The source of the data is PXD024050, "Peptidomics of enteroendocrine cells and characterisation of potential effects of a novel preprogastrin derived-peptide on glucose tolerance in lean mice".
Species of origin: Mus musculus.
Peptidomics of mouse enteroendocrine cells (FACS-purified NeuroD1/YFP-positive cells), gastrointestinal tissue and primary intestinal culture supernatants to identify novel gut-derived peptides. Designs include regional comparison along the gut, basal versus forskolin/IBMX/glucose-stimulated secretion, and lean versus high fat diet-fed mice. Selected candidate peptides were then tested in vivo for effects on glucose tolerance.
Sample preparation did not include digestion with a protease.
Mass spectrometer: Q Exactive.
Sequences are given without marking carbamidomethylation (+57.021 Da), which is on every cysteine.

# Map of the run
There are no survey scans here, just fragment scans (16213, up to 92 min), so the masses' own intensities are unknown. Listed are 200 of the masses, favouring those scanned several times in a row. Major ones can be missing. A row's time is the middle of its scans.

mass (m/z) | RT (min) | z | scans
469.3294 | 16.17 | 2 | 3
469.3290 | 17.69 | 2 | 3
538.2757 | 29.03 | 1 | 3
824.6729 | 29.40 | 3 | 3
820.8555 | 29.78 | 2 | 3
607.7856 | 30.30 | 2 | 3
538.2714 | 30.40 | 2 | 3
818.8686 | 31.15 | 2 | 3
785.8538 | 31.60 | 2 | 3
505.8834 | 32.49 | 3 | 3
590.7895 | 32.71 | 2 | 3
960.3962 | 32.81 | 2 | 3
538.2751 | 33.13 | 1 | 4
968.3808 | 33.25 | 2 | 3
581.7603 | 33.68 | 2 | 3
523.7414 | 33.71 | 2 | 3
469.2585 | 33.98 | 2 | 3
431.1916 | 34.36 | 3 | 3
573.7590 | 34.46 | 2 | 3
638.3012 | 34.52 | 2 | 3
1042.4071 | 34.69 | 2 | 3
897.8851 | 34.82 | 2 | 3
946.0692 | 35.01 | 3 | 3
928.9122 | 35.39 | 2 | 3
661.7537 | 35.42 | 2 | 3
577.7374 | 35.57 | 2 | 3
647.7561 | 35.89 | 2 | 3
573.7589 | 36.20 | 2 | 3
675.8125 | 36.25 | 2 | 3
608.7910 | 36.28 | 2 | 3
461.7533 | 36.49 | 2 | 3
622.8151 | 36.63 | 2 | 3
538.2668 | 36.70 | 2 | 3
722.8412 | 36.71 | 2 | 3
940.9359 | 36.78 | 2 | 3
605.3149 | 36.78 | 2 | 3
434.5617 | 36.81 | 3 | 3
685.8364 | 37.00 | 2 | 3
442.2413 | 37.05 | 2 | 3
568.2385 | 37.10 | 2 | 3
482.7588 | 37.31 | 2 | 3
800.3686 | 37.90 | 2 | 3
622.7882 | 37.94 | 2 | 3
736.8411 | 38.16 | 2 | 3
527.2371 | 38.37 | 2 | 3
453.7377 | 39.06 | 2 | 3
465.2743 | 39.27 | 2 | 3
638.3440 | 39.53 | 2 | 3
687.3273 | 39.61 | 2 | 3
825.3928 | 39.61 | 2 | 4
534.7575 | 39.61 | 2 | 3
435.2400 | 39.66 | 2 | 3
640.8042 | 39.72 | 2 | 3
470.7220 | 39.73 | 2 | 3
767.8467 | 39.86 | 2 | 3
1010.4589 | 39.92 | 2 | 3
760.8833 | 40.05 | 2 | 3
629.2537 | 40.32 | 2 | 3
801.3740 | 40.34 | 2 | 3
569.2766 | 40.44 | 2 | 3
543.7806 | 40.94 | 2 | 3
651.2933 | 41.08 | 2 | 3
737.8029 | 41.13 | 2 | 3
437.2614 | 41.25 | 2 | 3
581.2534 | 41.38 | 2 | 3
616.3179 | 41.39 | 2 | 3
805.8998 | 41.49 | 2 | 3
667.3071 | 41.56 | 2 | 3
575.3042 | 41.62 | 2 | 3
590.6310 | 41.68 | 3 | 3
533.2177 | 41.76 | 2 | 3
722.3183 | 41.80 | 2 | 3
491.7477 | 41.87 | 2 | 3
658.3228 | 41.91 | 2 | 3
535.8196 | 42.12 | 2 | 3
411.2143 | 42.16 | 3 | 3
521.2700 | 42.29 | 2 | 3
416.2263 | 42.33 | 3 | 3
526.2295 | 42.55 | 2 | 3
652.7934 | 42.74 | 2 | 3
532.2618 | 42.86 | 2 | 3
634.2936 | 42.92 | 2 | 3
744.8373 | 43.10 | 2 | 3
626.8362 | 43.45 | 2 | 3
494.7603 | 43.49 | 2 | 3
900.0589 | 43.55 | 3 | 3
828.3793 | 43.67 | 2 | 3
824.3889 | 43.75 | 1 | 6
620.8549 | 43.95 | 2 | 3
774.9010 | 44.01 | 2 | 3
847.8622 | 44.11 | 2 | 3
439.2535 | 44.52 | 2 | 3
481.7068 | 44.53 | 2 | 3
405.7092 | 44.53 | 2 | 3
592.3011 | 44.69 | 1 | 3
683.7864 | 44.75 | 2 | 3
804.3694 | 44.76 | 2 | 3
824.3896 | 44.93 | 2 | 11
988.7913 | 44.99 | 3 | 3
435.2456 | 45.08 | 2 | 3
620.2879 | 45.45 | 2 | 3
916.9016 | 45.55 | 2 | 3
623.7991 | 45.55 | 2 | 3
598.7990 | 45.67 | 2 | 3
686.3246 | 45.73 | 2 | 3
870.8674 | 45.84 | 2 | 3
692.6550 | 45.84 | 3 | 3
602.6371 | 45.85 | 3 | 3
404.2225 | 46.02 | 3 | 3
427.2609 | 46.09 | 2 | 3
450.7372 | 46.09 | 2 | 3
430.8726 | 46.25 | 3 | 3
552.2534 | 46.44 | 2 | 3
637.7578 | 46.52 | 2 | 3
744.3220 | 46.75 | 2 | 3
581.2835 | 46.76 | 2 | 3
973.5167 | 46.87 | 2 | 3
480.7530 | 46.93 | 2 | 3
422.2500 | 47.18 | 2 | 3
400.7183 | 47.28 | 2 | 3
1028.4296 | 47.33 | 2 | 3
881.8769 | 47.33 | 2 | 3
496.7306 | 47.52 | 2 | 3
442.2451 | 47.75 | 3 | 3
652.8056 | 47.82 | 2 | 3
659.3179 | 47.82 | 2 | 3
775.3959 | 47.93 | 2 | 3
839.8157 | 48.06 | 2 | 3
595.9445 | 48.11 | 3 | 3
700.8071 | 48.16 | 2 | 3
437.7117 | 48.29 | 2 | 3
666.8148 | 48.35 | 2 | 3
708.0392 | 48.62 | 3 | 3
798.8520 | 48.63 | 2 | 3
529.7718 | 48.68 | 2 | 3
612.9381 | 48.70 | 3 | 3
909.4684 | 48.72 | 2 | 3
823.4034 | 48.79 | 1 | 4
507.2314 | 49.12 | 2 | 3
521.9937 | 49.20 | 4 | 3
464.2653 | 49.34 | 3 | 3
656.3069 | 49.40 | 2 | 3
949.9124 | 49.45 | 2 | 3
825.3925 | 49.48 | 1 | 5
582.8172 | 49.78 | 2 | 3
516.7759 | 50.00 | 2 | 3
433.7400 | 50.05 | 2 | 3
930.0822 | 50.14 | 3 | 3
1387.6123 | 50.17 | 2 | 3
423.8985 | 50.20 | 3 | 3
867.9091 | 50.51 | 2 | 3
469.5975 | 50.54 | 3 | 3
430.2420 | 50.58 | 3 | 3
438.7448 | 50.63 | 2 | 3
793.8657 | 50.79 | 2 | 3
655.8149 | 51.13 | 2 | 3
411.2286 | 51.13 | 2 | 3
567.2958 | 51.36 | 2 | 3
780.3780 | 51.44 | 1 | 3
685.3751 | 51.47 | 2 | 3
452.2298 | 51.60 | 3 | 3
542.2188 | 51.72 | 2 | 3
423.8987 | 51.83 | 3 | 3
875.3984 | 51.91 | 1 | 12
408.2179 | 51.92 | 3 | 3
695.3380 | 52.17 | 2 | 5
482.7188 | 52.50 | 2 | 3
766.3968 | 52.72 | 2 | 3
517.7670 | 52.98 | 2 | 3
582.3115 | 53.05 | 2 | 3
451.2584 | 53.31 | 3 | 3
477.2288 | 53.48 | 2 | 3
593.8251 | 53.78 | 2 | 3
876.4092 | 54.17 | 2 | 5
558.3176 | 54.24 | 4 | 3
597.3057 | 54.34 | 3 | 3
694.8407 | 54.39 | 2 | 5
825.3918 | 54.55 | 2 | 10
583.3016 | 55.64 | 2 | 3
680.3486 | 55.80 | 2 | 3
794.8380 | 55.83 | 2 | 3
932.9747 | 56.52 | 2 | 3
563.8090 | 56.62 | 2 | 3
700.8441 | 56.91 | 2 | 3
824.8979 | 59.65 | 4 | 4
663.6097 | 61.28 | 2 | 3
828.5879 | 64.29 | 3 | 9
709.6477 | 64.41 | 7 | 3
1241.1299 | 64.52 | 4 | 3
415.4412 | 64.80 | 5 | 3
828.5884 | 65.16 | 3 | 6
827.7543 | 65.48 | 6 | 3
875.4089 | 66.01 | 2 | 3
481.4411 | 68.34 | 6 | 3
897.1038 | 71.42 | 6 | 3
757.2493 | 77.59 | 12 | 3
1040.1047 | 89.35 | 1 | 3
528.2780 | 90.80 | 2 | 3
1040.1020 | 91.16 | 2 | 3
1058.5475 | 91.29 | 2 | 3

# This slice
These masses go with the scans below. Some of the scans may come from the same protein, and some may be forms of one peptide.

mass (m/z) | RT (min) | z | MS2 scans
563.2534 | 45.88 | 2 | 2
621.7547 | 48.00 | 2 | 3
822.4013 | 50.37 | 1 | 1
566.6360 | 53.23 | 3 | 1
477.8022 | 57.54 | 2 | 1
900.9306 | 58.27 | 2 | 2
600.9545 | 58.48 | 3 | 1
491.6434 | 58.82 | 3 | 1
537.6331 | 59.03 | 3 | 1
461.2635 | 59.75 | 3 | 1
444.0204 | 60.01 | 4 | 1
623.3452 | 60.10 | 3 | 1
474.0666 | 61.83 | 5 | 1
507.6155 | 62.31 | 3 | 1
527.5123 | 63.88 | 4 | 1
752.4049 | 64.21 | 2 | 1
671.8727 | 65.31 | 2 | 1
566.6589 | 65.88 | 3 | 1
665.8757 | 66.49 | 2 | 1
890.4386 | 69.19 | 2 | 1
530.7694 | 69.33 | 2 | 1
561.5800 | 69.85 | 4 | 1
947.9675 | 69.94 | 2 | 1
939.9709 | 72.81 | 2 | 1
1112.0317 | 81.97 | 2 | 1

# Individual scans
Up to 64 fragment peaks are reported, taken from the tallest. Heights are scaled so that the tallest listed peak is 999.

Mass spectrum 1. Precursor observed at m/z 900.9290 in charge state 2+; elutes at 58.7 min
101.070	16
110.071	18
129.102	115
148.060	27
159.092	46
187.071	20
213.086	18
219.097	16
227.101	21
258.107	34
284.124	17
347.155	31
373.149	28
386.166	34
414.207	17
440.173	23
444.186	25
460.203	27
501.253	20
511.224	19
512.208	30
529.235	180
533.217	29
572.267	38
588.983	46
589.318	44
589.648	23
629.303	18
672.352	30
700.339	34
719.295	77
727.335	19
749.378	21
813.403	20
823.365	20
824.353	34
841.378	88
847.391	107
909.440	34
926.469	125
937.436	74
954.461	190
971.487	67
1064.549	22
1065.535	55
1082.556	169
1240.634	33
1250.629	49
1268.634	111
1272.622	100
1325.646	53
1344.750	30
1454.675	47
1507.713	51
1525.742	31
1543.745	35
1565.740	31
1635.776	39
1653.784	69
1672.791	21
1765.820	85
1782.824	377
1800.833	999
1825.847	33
Assignment: QERDPTNIKWGEAGAE
Confidence: confident, 99%
Other possibilities: none
Peaks accounted for: y1 = 148.060, y2 = 219.097, y4 = 347.155, y6 = 533.217, y7 = 719.295, y8 = 847.391, y12 = 1272.622, y14 = 1543.745, y15 = 1672.791, b2 = 258.107, b3 = 414.207, b4 = 529.235, b6 = 727.335, b7 = 841.378, b8 = 954.461, b9 = 1082.556, b10 = 1268.634, b11 = 1325.646, b13 = 1525.742, b15 = 1653.784, b4-H2O = 511.224, b4-NH3 = 512.208, b7-H2O = 823.365, b7-NH3 = 824.353, b8-NH3 = 937.436, b9-H2O = 1064.549, b9-NH3 = 1065.535, b10-H2O = 1250.629, b13-H2O = 1507.713, b14-NH3 = 1565.740, b15-H2O = 1635.776, a1 = 101.070, a8 = 926.469, a10 = 1240.634, internal GE = 187.071, internal DP = 213.086, internal WGE = 373.149, internal WGEA = 444.186, imm. W = 159.092

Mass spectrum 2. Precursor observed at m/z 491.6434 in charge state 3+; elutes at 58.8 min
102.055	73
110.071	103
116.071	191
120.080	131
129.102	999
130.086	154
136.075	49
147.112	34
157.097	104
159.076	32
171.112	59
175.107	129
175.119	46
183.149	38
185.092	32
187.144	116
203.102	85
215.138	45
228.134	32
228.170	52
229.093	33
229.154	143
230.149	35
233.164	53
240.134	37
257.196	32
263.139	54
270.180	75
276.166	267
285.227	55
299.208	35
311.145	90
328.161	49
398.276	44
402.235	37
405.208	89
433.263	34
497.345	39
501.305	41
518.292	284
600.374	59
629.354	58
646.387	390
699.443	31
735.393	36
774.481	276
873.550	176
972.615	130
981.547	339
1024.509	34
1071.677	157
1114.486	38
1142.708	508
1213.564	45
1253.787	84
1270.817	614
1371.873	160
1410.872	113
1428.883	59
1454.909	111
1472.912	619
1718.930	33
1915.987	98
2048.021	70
Assignment: TTKAVVVKKIETR
Confidence: confident, 99%
Other possibilities: none
Peaks accounted for: y1 = 175.119, y2 = 276.166, y3 = 405.208, y4 = 518.292, y5 = 646.387, y6 = 774.481, y7 = 873.550, y8 = 972.615, y9 = 1071.677, y11 = 1270.817, y12 = 1371.873, b2 = 203.102, b4 = 402.235, b5 = 501.305, b6 = 600.374, b7 = 699.443, y5-NH3 = 629.354, y11-NH3 = 1253.787, b2-H2O = 185.092, b3-H2O(2+) = 157.097, a2 = 175.107, parent = 1472.912, internal AV = 171.112, internal VK = 228.170, internal TK = 230.149, internal KK = 257.196, internal AVV = 270.180, internal KAV = 299.208, internal KAVV = 398.276, imm. E = 102.055

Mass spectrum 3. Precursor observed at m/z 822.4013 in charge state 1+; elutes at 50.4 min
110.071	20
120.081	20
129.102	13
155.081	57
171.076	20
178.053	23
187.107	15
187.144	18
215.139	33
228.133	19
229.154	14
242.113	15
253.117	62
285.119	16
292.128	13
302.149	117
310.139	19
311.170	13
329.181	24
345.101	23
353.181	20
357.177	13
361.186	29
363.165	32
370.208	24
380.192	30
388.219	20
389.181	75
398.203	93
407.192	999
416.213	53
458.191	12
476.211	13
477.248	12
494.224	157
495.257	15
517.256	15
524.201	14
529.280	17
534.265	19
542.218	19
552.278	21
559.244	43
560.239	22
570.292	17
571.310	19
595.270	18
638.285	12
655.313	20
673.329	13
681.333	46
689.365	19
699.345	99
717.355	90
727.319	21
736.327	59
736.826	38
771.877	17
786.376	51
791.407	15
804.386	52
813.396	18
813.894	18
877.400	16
Assignment: GGLTSPGFS
Confidence: confident, 99%
Other possibilities: none
Peaks accounted for: y2 = 253.117, y3 = 310.139, y4 = 407.192, y5 = 494.224, y6 = 595.270, b3 = 228.133, b4 = 329.181, b5 = 416.213, b7 = 570.292, b8 = 717.355, y3-H2O = 292.128, y4-H2O = 389.181, y5-H2O = 476.211, b4-H2O = 311.170, b5-H2O = 398.203, b6-H2O = 495.257, b7-H2O = 552.278, b8-H2O = 699.345, a5 = 388.219, a8 = 689.365, parent-H2O = 804.386, internal PG = 155.081, internal LT-CO = 187.144, internal LT = 215.139, internal SPG = 242.113, internal PGF = 302.149, imm. F = 120.081

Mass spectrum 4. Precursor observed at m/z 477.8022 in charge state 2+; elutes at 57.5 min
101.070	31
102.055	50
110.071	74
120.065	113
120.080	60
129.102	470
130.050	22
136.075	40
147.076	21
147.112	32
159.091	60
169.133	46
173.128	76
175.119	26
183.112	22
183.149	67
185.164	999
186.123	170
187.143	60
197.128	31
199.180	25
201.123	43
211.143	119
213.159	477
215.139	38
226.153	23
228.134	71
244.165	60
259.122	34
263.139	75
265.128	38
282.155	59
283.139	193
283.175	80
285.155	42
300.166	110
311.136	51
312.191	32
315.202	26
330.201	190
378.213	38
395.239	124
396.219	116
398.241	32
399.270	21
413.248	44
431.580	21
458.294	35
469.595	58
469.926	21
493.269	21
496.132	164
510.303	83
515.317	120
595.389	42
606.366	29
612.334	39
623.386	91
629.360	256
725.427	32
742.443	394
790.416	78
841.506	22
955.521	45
Assignment: LVINGKPIT
Confidence: confident, 99%
Other possibilities: none
Peaks accounted for: y1 = 120.065, y3 = 330.201, y4 = 458.294, y5 = 515.317, y6 = 629.360, y7 = 742.443, y8 = 841.506, b2 = 213.159, y1-H2O = 102.055, y2-H2O = 215.139, y3-H2O = 312.191, y6-NH3 = 612.334, a2 = 185.164, internal PI-CO = 183.149, internal GK = 186.123, internal PI = 211.143, internal KP = 226.153, internal IN = 228.134, internal GKP = 283.175, internal ING = 285.155, internal NGK = 300.166, internal INGK = 413.248

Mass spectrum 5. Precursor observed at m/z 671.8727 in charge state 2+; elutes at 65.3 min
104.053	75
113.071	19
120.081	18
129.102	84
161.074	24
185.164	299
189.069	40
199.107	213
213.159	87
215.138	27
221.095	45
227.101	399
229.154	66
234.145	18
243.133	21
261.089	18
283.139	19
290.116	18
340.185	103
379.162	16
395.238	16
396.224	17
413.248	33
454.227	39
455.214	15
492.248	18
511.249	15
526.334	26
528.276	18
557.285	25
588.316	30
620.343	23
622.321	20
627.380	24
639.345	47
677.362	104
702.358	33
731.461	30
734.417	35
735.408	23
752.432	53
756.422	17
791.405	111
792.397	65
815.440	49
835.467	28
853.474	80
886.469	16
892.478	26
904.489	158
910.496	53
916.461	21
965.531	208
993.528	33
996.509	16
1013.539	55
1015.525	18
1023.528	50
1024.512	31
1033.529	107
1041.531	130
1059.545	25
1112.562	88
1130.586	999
Assignment: VIPELNGKLTGMA
Confidence: confident, 99%
Other possibilities: none
Peaks accounted for: y2 = 221.095, y4 = 379.162, y5 = 492.248, y6 = 620.343, y7 = 677.362, y8 = 791.405, y9 = 904.489, y10 = 1033.529, y11 = 1130.586, b2 = 213.159, y10-H2O = 1015.525, y11-NH3(2+) = 557.285, a2 = 185.164, internal GM-CO = 161.074, internal GM = 189.069, internal PE-CO = 199.107, internal LT = 215.138, internal PE = 227.101, internal EL = 243.133, internal TGM = 290.116, internal IPE = 340.185, internal LNGK = 413.248, internal PELN = 454.227, internal PELNG = 511.249, internal PELNGK = 639.345, imm. M = 104.053

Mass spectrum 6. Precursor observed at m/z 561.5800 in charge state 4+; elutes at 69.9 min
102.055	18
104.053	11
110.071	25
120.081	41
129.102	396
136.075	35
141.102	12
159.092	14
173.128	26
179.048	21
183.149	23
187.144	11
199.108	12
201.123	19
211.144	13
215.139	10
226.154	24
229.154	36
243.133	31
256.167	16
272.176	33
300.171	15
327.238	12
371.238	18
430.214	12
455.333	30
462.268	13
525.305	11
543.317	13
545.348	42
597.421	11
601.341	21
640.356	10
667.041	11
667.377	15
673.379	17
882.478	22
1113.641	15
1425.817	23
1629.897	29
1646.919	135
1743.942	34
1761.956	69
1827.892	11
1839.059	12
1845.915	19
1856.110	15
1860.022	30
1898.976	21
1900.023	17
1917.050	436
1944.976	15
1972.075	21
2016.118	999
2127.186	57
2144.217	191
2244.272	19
Assignment: VKVGVNGFGRIGRLVTRAAIC
Confidence: probable, 90%
Other possibilities: none
Peaks accounted for: y1 = 179.048, y15 = 1646.919, y17 = 1860.022, y18 = 1917.050, y19 = 2016.118, y20 = 2144.217, b3 = 327.238, y13-NH3 = 1425.817, y15-NH3 = 1629.897, y16-NH3 = 1743.942, y18-NH3 = 1900.023, y20-NH3 = 2127.186, b2-NH3 = 211.144, internal VT-CO = 173.128, internal VT = 201.123, imm. F = 120.081

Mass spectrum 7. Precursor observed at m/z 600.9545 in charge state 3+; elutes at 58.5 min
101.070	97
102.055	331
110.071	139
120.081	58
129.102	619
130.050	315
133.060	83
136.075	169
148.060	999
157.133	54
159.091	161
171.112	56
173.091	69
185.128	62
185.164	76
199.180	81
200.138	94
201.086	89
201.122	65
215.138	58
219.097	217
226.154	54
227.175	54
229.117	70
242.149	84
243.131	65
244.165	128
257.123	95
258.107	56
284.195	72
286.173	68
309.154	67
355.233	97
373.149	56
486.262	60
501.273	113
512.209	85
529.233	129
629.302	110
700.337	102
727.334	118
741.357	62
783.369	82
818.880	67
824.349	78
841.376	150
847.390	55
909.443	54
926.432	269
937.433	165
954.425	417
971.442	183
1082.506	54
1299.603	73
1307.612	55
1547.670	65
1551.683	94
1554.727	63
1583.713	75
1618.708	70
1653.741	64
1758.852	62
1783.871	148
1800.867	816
The same neutral mass as scan 1, at another charge and at about the same time. Shared peaks include that scan's b2, b4, b6, b7, y1, y2 and y8.
Assignment: QERDPTNIKWGEAGAE
Confidence: probable, 90%
Other possibilities: none
Peaks accounted for: y1 = 148.060, y2 = 219.097, y8 = 847.390, b2 = 258.107, b4 = 529.233, b6 = 727.334, b7 = 841.376, y1-H2O = 130.050, y2-H2O = 201.086, b4-NH3 = 512.209, b7-NH3 = 824.349, b8-NH3 = 937.433, b14-NH3(2+) = 783.369, b15-NH3(2+) = 818.880, a1 = 101.070, internal WGE = 373.149, imm. E = 102.055, imm. W = 159.091

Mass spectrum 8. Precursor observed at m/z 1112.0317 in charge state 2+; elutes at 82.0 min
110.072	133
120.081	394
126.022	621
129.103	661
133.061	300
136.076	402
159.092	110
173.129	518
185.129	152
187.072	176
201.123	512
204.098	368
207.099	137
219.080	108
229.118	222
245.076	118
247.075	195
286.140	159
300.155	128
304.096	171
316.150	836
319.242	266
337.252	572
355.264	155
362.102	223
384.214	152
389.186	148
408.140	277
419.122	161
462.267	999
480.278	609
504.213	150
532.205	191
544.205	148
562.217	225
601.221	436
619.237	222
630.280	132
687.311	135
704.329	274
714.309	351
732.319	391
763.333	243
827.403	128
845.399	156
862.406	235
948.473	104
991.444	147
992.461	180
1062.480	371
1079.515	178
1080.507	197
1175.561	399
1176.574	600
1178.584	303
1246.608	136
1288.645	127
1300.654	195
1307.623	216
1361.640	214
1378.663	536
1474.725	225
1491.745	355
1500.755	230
Assignment: SLDMDGIIAEVRAQYEDIAN
Confidence: confident, 99%
Other possibilities: none
Peaks accounted for: y1 = 133.061, y2 = 204.098, y9 = 1079.515, y10 = 1178.584, y11 = 1307.623, y12 = 1378.663, y13 = 1491.745, b2 = 201.123, b3 = 316.150, b5 = 562.217, b6 = 619.237, b7 = 732.319, b8 = 845.399, b12 = 1300.654, y2-NH3 = 187.072, y3-NH3 = 300.155, y9-NH3 = 1062.480, y12-NH3 = 1361.640, y13-NH3 = 1474.725, b5-H2O = 544.205, b6-H2O = 601.221, b7-H2O = 714.309, b8-H2O = 827.403, a2 = 173.129, a7 = 704.329, internal IA = 185.129, internal DM-CO = 219.080, internal LD = 229.118, internal ED = 245.076, internal DM = 247.075, internal DGI = 286.140, internal MDG = 304.096, internal DMD = 362.102, internal YED = 408.140, internal DMDG = 419.122, imm. Y = 136.076

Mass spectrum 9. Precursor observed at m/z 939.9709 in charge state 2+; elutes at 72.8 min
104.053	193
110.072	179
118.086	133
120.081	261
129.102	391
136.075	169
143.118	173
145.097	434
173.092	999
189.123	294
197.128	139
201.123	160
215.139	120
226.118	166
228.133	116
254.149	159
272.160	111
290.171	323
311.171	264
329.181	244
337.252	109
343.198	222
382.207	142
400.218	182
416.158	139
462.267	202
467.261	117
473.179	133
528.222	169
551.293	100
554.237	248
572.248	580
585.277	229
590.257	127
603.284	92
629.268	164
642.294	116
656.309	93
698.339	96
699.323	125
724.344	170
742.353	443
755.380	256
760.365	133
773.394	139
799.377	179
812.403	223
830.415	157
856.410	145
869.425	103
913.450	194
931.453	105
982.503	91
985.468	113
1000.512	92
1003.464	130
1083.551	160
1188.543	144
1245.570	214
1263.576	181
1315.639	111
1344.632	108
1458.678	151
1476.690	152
Assignment: GSMGTGVGLGGFGGAGVGGITAV
Confidence: probable, 90%
Other possibilities: none
Peaks accounted for: y1 = 118.086, y2 = 189.123, y3 = 290.171, b7 = 590.257, b9 = 760.365, b16 = 1263.576, b19 = 1476.690, y3-H2O = 272.160, b5-H2O = 416.158, b6-H2O = 473.179, b7-H2O = 572.248, b8-H2O = 629.268, b9-H2O = 742.353, b10-H2O = 799.377, b12-H2O = 1003.464, b15-H2O = 1188.543, b16-H2O = 1245.570, b17-H2O = 1344.632, b19-H2O = 1458.678, parent-NH3(2+) = 931.453, internal GLG = 228.133, internal GGIT = 329.181, internal GITA = 343.198, imm. M = 104.053, imm. F = 120.081

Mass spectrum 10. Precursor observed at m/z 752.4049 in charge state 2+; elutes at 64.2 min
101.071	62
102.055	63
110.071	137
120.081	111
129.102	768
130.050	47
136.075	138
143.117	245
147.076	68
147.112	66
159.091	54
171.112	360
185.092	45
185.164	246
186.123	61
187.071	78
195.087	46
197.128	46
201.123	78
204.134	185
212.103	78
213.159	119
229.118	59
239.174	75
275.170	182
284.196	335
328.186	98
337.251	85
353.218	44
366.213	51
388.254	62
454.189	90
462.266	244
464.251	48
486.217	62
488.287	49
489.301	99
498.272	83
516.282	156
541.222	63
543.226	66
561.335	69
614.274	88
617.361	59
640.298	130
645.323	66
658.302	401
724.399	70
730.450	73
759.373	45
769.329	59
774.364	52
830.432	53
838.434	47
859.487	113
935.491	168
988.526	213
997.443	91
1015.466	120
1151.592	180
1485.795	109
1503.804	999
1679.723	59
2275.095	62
Assignment: (pyro)-QIKYEELQTLAGK
Confidence: confident, 99%
Other possibilities: none
Peaks accounted for: y1 = 147.112, y2 = 204.134, y3 = 275.170, y4 = 388.254, y5 = 489.301, y6 = 617.361, y7 = 730.450, y8 = 859.487, y9 = 988.526, y10 = 1151.592, b3 = 353.218, b4 = 516.282, b5 = 645.323, b6 = 774.364, y1-H2O = 129.102, y2-H2O = 186.123, b4-H2O = 498.272, a2 = 197.128, a4 = 488.287, parent = 1503.804, imm. Q = 101.071, imm. E = 102.055, imm. Y = 136.075

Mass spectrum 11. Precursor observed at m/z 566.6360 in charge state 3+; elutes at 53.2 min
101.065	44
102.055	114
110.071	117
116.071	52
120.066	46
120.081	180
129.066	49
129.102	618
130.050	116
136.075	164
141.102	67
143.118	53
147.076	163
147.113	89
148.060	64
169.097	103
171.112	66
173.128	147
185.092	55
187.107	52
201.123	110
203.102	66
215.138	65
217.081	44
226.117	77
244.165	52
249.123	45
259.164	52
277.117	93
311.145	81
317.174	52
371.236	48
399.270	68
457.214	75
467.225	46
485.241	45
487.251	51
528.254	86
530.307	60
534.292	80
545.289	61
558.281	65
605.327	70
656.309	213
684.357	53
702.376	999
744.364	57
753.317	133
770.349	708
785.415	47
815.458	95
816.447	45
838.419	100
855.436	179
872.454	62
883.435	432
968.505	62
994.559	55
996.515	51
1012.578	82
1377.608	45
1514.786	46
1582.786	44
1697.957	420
Assignment: DGRGAAQNIIPASTGAAK
Confidence: confident, 99%
Other possibilities: none
Peaks accounted for: y1 = 147.113, y6 = 534.292, y7 = 605.327, y8 = 702.376, y9 = 815.458, b5 = 457.214, b6 = 528.254, b7 = 656.309, b8 = 770.349, b9 = 883.435, b10 = 996.515, y1-H2O = 129.102, y2-NH3 = 201.123, y2-NH3(2+) = 101.065, b3-H2O = 311.145, b8-NH3 = 753.317, a9 = 855.436, internal GA = 129.066, internal PA-CO = 141.102, internal PA = 169.097

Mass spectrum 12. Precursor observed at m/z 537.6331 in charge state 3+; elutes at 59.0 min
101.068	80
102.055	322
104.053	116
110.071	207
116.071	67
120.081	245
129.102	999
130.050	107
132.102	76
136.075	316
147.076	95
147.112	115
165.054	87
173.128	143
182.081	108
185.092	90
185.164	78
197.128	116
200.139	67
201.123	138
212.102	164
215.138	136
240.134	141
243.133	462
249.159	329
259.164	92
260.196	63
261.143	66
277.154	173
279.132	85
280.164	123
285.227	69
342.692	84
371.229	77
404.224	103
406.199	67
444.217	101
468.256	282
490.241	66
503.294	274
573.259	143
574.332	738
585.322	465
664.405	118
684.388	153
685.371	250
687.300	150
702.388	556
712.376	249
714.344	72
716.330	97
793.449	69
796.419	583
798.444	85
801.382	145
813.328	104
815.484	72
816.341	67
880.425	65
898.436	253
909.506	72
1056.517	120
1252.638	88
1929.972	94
Assignment: KLEVDPNIQAVRTQ
Confidence: confident, 99%
Other possibilities: none
Peaks accounted for: y1 = 147.076, y3 = 404.224, y4 = 503.294, y5 = 574.332, y6 = 702.388, y7 = 815.484, b3 = 371.229, b5 = 585.322, b7 = 796.419, b8 = 909.506, y1-NH3 = 130.050, y6-H2O = 684.388, y6-NH3 = 685.371, y6-H2O(2+) = 342.692, y7-NH3 = 798.444, imm. E = 102.055

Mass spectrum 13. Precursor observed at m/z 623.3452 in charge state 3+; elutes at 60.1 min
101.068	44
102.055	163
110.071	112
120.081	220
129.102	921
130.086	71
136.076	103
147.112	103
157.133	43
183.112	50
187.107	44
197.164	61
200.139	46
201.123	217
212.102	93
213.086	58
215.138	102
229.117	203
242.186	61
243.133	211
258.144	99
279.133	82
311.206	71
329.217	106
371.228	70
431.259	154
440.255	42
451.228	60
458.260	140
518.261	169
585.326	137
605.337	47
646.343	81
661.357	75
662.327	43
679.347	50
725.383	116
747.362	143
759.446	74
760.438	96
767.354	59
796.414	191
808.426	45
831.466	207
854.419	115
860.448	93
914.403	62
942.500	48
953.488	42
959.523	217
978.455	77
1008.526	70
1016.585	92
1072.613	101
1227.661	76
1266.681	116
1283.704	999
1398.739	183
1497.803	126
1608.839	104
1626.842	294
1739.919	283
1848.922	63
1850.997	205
Against scan 12, this peptide measures about 257.14 Da heavier. Shared peaks include scan 12's b3, b5 and b7. Shifted by that mass: that scan's y3 to 661.357 (y5 here), y4 to 760.438 (y6 here), y5 to 831.466 (y7 here), y6 to 959.523 (y8 here), y7 to 1072.613 (y9 here).
Assignment: KLEVDPNIQAVRTQEK
Confidence: confident, 99%
Other possibilities: none
Peaks accounted for: y1 = 147.112, y5 = 661.357, y6 = 760.438, y7 = 831.466, y8 = 959.523, y9 = 1072.613, y11 = 1283.704, y12 = 1398.739, y13 = 1497.803, y14 = 1626.842, y15 = 1739.919, b2 = 242.186, b3 = 371.228, b5 = 585.326, b7 = 796.414, y1-H2O = 129.102, y1-NH3 = 130.086, y2-H2O = 258.144, y8-NH3 = 942.500, y11-NH3 = 1266.681, y14-H2O = 1608.839, internal EV-CO = 201.123, internal PN = 212.102, internal DP = 213.086, internal LE-CO = 215.138, internal EV = 229.117, internal LE = 243.133, imm. E = 102.055

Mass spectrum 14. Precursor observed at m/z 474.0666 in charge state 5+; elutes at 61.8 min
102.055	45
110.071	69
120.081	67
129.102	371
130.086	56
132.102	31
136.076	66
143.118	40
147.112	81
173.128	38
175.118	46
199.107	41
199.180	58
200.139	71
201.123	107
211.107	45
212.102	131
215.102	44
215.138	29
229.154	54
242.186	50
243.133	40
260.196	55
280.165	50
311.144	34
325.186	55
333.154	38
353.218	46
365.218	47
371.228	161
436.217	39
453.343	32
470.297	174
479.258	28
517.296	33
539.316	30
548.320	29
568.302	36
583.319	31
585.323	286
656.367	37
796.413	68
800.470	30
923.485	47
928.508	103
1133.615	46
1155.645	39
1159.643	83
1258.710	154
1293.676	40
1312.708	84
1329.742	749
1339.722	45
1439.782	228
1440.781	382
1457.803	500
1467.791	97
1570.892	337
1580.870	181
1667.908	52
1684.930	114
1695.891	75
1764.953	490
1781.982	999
Relative to scan 13, this peptide measures about 498.28 Da heavier. Shared peaks include scan 13's b2, b3, b5, b7 and y1. Moved by the same mass: scan 13's y5 to 1159.643 (y9 here), y6 to 1258.710 (y10 here), y7 to 1329.742 (y11 here), y8 to 1457.803 (y12 here), y9 to 1570.892 (y13 here).
Assignment: KLEVDPNIQAVRTQEKEQIK
Confidence: confident, 99%
Other possibilities: none
Peaks accounted for: y1 = 147.112, y2 = 260.196, y4 = 517.296, y9 = 1159.643, y10 = 1258.710, y11 = 1329.742, y12 = 1457.803, y13 = 1570.892, y14 = 1684.930, y15 = 1781.982, b2 = 242.186, b3 = 371.228, b4 = 470.297, b5 = 585.323, b7 = 796.413, y1-H2O = 129.102, y1-NH3 = 130.086, y11-NH3 = 1312.708, y11-H2O(2+) = 656.367, y12-H2O = 1439.782, y12-NH3 = 1440.781, y14-NH3 = 1667.908, y15-NH3 = 1764.953, b3-H2O = 353.218, b5-NH3 = 568.302, internal PN = 212.102, internal VD = 215.102, internal LE-CO = 215.138, internal LE = 243.133, internal PNI = 325.186, imm. E = 102.055

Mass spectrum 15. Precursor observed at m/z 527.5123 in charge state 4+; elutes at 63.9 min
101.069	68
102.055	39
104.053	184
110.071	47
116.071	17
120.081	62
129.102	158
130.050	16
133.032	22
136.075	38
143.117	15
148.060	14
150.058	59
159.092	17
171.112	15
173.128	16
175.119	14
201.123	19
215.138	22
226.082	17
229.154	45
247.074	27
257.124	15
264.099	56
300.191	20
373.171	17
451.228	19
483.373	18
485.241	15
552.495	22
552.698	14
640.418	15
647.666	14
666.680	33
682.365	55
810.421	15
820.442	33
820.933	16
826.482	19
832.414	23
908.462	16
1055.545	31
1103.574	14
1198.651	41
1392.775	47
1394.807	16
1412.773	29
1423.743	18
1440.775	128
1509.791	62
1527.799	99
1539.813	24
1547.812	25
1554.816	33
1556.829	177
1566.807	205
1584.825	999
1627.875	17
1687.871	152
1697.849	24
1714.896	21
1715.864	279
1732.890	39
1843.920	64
Assignment: RKLLEGEESRLESGMQNM
Confidence: confident, 99%
Other possibilities: none
Peaks accounted for: y1 = 150.058, y2 = 264.099, b5 = 640.418, b7 = 826.482, b10 = 1198.651, b12 = 1440.775, b13 = 1527.799, b14 = 1584.825, b15 = 1715.864, b16 = 1843.920, y2-NH3 = 247.074, b12-NH3 = 1423.743, b13-H2O = 1509.791, b14-H2O = 1566.807, b15-H2O = 1697.849, a12 = 1412.773, a14 = 1556.829, a15 = 1687.871, imm. Q = 101.069, imm. E = 102.055, imm. M = 104.053

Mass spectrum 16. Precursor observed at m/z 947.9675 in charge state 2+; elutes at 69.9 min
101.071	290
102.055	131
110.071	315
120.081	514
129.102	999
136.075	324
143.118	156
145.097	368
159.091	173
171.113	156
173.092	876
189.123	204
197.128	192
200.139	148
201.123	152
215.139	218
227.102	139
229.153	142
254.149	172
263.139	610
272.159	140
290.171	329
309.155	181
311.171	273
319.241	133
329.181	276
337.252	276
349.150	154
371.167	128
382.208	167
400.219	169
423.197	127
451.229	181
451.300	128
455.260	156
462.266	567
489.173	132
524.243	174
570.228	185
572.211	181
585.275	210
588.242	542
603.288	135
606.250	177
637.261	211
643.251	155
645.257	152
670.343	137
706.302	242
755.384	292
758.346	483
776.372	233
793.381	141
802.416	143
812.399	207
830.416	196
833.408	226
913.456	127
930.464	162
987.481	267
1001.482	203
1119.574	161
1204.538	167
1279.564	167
Compared with scan 9, the neutral mass is about 15.99 Da heavier. The peaks in common include scan 9's y2 and y3. Shifted by that mass: scan 9's b7 to 606.250, b9 to 776.372, b16 to 1279.564.
Assignment: GSM(ox)GTGVGLGGFGGAGVGGITAV
Confidence: possible, 60%
Other possibilities: none
Peaks accounted for: y2 = 189.123, y3 = 290.171, y14 = 1119.574, b7 = 606.250, b9 = 776.372, b16 = 1279.564, y2-H2O = 171.113, y3-H2O = 272.159, b6-H2O = 489.173, b7-H2O = 588.242, b8-H2O = 645.257, b9-H2O = 758.346, b15-H2O = 1204.538, internal GGIT = 329.181, imm. F = 120.081

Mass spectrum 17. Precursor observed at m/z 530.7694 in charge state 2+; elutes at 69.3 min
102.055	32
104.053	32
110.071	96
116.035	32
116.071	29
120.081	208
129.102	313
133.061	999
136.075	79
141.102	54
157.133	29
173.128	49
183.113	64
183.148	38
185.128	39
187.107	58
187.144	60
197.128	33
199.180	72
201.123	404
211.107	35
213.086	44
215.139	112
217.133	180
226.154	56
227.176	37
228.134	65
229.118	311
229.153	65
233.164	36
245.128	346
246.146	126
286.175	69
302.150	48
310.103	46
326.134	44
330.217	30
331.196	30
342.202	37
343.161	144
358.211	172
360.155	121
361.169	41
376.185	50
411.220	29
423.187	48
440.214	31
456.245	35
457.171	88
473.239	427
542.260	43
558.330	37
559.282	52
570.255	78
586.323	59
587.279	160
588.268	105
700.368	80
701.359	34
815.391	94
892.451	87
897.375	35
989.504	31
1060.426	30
Assignment: INDPFIDLN
Confidence: confident, 98%
Other possibilities: none
Peaks accounted for: y1 = 133.061, y2 = 246.146, y3 = 361.169, b2 = 228.134, b3 = 343.161, b4 = 440.214, b5 = 587.279, b6 = 700.368, b7 = 815.391, y1-NH3 = 116.035, y2-NH3 = 229.118, y4-H2O = 456.245, y6-NH3 = 701.359, b2-NH3 = 211.107, b3-NH3 = 326.134, b4-NH3 = 423.187, b5-NH3 = 570.255, internal IDL = 342.202, internal PFI = 358.211, internal DPF = 360.155, internal FID = 376.185, internal DPFI = 473.239, internal PFIDL = 586.323, imm. F = 120.081

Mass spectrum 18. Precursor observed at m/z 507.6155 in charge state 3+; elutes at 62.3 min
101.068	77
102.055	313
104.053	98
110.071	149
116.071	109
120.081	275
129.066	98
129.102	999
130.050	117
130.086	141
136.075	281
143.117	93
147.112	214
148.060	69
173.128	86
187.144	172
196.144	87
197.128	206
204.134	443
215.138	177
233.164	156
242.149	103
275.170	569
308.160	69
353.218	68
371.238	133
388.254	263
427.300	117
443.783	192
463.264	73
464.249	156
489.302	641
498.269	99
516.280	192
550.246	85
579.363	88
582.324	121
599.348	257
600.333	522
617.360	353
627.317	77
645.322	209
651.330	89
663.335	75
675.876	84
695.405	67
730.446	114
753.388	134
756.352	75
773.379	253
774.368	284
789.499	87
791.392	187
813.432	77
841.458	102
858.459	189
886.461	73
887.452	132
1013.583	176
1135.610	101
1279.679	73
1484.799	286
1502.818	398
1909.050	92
Relative to scan 10, this peptide measures about 17.03 Da heavier. The peaks in common include that scan's y1, y2, y3, y4, y5, y6 and y7. Moved by the same mass: that scan's b6 to 791.392.
Assignment: QIKYEELQTLAGK
Confidence: confident, 99%
Other possibilities: none
Peaks accounted for: y1 = 147.112, y2 = 204.134, y3 = 275.170, y4 = 388.254, y5 = 489.302, y6 = 617.360, y7 = 730.446, y11 = 1279.679, b2 = 242.149, b6 = 791.392, y1-H2O = 129.102, y1-NH3 = 130.086, y6-H2O = 599.348, y6-NH3 = 600.333, b3-NH3 = 353.218, b4-NH3 = 516.280, b5-NH3 = 645.322, b6-H2O = 773.379, b6-NH3 = 774.368, b7-H2O = 886.461, b7-NH3 = 887.452, internal AG = 129.066, internal TL-CO = 187.144, internal TL-H2O = 197.128, internal TL = 215.138, internal KYEE = 550.246, imm. E = 102.055, imm. Y = 136.075

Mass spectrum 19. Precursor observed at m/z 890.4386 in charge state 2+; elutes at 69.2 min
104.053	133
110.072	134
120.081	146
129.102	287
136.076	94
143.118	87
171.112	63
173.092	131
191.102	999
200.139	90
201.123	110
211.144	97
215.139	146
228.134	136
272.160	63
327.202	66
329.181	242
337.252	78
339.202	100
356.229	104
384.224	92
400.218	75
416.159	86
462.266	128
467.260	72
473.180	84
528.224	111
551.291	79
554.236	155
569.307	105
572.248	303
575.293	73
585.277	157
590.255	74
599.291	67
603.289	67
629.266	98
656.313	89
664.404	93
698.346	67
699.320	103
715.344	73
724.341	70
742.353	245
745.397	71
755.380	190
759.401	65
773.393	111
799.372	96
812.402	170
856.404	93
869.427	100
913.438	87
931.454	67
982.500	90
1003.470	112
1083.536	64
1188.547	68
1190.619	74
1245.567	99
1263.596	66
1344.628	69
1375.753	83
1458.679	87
Compared with scan 9, the neutral mass is about 99.06 Da lighter. Recurring here: that scan's b7 and b16. Shifted by that mass: that scan's y3 to 191.102 (y2 here).
Assignment: GSMGTGVGLGGFGGAGVGGITA
Confidence: possible, 60%
Other possibilities: none
Peaks accounted for: y2 = 191.102, y10 = 759.401, y15 = 1190.619, b7 = 590.255, b16 = 1263.596, y2-H2O = 173.092, y5-H2O = 400.218, b5-H2O = 416.159, b6-H2O = 473.180, b7-H2O = 572.248, b8-H2O = 629.266, b9-H2O = 742.353, b10-H2O = 799.372, b11-H2O = 856.404, b12-H2O = 1003.470, b15-H2O = 1188.547, b16-H2O = 1245.567, b17-H2O = 1344.628, b19-H2O = 1458.679, internal GL-CO = 143.118, internal GL = 171.112, internal IT = 215.139, internal GLG = 228.134, internal GIT = 272.160, internal GVGL = 327.202, internal GGIT = 329.181, imm. M = 104.053, imm. F = 120.081

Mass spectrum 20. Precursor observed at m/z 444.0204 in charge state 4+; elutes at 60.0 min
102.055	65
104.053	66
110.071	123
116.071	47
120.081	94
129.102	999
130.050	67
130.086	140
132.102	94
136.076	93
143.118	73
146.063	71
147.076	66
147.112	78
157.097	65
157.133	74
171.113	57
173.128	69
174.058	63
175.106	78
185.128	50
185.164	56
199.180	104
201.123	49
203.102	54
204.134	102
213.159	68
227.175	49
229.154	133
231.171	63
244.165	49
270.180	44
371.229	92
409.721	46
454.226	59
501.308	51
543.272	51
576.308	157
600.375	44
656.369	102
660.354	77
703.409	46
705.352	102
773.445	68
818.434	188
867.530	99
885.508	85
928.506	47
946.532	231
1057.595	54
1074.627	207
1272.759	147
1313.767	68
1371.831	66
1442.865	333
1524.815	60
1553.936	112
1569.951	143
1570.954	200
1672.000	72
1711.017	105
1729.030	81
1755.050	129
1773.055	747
Relative to scan 2, the neutral mass is about 300.14 Da heavier. Recurring here: scan 2's b2, b5 and b6. Moved by the same mass: scan 2's y2 to 576.308 (y5 here), y3 to 705.352 (y6 here), y4 to 818.434 (y7 here), y5 to 946.532 (y8 here), y6 to 1074.627 (y9 here).
Assignment: TTKAVVVKKIETRDGK
Confidence: confident, 99%
Other possibilities: none
Peaks accounted for: y1 = 147.112, y2 = 204.134, y5 = 576.308, y6 = 705.352, y7 = 818.434, y7(2+) = 409.721, y8 = 946.532, y9 = 1074.627, y11 = 1272.759, y12 = 1371.831, y13 = 1442.865, y14 = 1570.954, y15 = 1672.000, b2 = 203.102, b5 = 501.308, b6 = 600.375, y1-H2O = 129.102, y1-NH3 = 130.086, y9-NH3 = 1057.595, y14-NH3 = 1553.936, b3-H2O(2+) = 157.097, a2 = 175.106, parent = 1773.055, internal AVV = 270.180, internal KIE = 371.229, imm. E = 102.055

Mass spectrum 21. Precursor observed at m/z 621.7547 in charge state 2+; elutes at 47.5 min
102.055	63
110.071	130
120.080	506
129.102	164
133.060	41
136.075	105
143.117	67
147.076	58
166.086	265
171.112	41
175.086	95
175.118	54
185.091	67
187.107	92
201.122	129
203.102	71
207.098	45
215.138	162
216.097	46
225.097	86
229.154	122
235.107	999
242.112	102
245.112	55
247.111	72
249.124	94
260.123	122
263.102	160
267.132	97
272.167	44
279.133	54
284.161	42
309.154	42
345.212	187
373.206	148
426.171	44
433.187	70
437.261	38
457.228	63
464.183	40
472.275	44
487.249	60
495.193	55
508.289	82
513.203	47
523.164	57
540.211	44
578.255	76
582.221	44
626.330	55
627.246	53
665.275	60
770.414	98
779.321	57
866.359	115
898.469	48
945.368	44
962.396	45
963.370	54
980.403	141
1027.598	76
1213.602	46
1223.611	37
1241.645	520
Assignment: DFNSNSHSSTF
Confidence: confident, 99%
Other possibilities: none
Peaks accounted for: y1 = 166.086, y2 = 267.132, y5 = 578.255, y7 = 779.321, y8 = 866.359, y9 = 980.403, b2 = 263.102, y2-H2O = 249.124, y9-H2O = 962.396, y9-NH3 = 963.370, a2 = 235.107, internal SH = 225.097, internal SNSH = 426.171, imm. H = 110.071, imm. F = 120.080

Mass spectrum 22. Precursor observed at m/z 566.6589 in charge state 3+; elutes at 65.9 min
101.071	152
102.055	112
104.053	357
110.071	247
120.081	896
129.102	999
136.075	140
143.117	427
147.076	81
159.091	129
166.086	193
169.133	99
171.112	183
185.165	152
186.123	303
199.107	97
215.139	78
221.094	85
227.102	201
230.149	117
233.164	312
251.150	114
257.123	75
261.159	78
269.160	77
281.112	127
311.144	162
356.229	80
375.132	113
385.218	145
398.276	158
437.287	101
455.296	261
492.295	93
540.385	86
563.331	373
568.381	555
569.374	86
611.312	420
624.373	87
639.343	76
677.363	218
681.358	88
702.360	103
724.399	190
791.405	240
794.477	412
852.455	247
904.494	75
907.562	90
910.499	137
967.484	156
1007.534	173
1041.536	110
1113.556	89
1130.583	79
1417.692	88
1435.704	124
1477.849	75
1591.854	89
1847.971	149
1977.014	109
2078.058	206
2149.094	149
Against scan 5, this peptide measures about 355.22 Da heavier. Shared peaks include scan 5's y2, y7, y8, y9 and y11. Shifted by that mass: that scan's b2 to 568.381 (b6 here).
Assignment: AVGKVIPELNGKLTGMA
Confidence: confident, 99%
Other possibilities: none
Peaks accounted for: y2 = 221.094, y7 = 677.363, y8 = 791.405, y9 = 904.494, y11 = 1130.583, b2 = 171.112, b4 = 356.229, b5 = 455.296, b6 = 568.381, b8 = 794.477, b9 = 907.562, y11-NH3 = 1113.556, b5-H2O = 437.287, a2 = 143.117, a6 = 540.385, internal GKVI = 398.276, internal PELNGK = 639.343, imm. E = 102.055, imm. M = 104.053

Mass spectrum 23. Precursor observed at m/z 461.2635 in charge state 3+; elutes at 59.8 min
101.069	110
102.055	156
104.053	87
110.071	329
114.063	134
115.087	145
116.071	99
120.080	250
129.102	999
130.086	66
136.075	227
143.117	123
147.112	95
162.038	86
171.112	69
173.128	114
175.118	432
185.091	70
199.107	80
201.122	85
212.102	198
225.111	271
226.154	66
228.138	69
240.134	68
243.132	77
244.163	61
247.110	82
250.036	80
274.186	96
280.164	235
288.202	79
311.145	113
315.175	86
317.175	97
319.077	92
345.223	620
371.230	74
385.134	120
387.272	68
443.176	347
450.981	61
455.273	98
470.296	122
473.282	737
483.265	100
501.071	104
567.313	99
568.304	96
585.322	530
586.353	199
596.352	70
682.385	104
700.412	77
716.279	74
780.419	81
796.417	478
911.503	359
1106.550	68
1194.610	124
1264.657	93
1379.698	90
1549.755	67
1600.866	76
Relative to scan 12, the neutral mass is about 229.11 Da lighter. The peaks in common include that scan's b3, b5 and b7. Moved by the same mass: that scan's y3 to 175.118 (y1 here), y4 to 274.186 (y2 here), y5 to 345.223 (y3 here), y6 to 473.282 (y4 here).
Assignment: KLEVDPNIQAVR
Confidence: confident, 99%
Other possibilities: none
Peaks accounted for: y1 = 175.118, y2 = 274.186, y3 = 345.223, y4 = 473.282, y6 = 700.412, b3 = 371.230, b4 = 470.296, b5 = 585.322, b7 = 796.417, y4-H2O = 455.273, b5-H2O = 567.313, imm. Q = 101.069, imm. E = 102.055

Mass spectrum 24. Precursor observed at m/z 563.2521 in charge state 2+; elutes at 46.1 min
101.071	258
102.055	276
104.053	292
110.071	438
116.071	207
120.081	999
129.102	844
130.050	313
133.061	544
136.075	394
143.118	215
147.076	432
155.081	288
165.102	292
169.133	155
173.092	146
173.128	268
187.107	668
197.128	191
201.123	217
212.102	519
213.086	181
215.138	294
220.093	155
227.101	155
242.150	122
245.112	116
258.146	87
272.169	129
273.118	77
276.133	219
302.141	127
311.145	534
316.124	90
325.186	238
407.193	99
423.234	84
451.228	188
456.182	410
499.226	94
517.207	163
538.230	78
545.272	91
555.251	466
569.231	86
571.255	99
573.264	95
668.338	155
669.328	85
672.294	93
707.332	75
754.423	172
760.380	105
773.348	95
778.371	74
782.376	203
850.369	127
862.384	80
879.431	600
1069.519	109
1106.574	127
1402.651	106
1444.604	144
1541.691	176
Assignment: MDPNIVGNEH
Confidence: probable, 85%
Other possibilities: none
Peaks accounted for: y4 = 456.182, y5 = 555.251, y6 = 668.338, y7 = 782.376, y8 = 879.431, b5 = 571.255, y5-NH3 = 538.230, imm. E = 102.055, imm. M = 104.053, imm. H = 110.071

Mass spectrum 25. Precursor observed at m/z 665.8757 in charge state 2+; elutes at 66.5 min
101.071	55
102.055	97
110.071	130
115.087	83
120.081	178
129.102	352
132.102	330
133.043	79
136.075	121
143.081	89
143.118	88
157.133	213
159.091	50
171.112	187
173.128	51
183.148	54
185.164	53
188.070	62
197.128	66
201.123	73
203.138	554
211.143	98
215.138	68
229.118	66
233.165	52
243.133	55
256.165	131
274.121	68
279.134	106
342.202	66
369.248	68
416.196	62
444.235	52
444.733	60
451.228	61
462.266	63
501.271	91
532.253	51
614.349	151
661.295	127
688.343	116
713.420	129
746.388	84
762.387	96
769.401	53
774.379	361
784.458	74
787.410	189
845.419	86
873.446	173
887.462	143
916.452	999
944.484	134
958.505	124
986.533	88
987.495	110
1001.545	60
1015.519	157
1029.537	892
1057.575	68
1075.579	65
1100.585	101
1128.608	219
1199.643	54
Assignment: AAICSGKVEIVAI
Confidence: confident, 99%
Other possibilities: none
Peaks accounted for: y1 = 132.102, y2 = 203.138, y10 = 1075.579, b2 = 143.081, b3 = 256.165, b4 = 416.196, b7 = 688.343, b8 = 787.410, b9 = 916.452, b10 = 1029.537, b11 = 1128.608, b12 = 1199.643, y10-H2O = 1057.575, b8-H2O = 769.401, a2 = 115.087, a10 = 1001.545, internal VA-CO = 143.118, internal VA = 171.112, internal VE-CO = 201.123, internal EI-CO = 215.138, internal VE = 229.118, internal EI = 243.133, internal IC = 274.121, internal VEI = 342.202, imm. E = 102.055, imm. C(cam) = 133.043

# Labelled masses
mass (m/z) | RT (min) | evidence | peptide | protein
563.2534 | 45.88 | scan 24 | MDPNIVGNEH | -
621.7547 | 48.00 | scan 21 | DFNSNSHSSTF | Gapdh
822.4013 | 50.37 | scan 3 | GGLTSPGFS | Krt8 (or a close relative)
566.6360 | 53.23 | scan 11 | DGRGAAQNIIPASTGAAK | Gapdh
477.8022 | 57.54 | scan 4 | LVINGKPIT | Gapdh
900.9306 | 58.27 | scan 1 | QERDPTNIKWGEAGAE | Gapdh
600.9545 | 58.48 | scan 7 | QERDPTNIKWGEAGAE | Gapdh
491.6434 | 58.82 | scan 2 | TTKAVVVKKIETR | Krt8 (or a close relative)
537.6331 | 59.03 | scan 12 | KLEVDPNIQAVRTQ | Krt8 (or a close relative)
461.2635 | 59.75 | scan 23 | KLEVDPNIQAVR | Krt8 (or a close relative)
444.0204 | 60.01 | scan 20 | TTKAVVVKKIETRDGK | Krt8 (or a close relative)
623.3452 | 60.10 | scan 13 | KLEVDPNIQAVRTQEK | Krt8 (or a close relative)
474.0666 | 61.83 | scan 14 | KLEVDPNIQAVRTQEKEQIK | Krt8 (or a close relative)
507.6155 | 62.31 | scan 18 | QIKYEELQTLAGK | Krt8 (or a close relative)
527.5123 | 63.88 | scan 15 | RKLLEGEESRLESGMQNM | Krt8 (or a close relative)
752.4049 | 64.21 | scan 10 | (pyro)-QIKYEELQTLAGK | Krt8 (or a close relative)
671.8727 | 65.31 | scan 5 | VIPELNGKLTGMA | Gapdh
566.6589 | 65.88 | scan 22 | AVGKVIPELNGKLTGMA | Gapdh
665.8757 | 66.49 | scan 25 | AAICSGKVEIVAI | Gapdh
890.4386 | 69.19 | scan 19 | GSMGTGVGLGGFGGAGVGGITA (uncertain) | Krt8 (or a close relative), if the peptide is right
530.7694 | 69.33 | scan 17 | INDPFIDLN | Gapdh
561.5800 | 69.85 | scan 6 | VKVGVNGFGRIGRLVTRAAIC | Gapdh
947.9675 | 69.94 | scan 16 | GSM(ox)GTGVGLGGFGGAGVGGITAV (uncertain) | Krt8 (or a close relative), if the peptide is right
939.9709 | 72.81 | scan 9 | GSMGTGVGLGGFGGAGVGGITAV | Krt8 (or a close relative)
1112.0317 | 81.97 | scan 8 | SLDMDGIIAEVRAQYEDIAN | Krt8 (or a close relative)

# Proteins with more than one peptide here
- Scans 1, 4, 5, 6, 7, 11, 17, 21, 22 and 25: 9 peptides of Glyceraldehyde-3-phosphate dehydrogenase (Gapdh, P16858). These scans cover residues 2-39, 65-73, 76-91, 196-230 and 283-293 of its 333 residues.
- Scans 2, 3, 8, 9, 10, 12, 13, 14, 15, 18, 20 and 23: 11 peptides of Keratin, type II cytoskeletal 8 (Krt8, P11679). These scans cover residues 50-72, 83-102, 259-278, 289-301, 398-415, 434-442 and 464-479 of its 490 residues. Scans 16 and 19 may belong here too.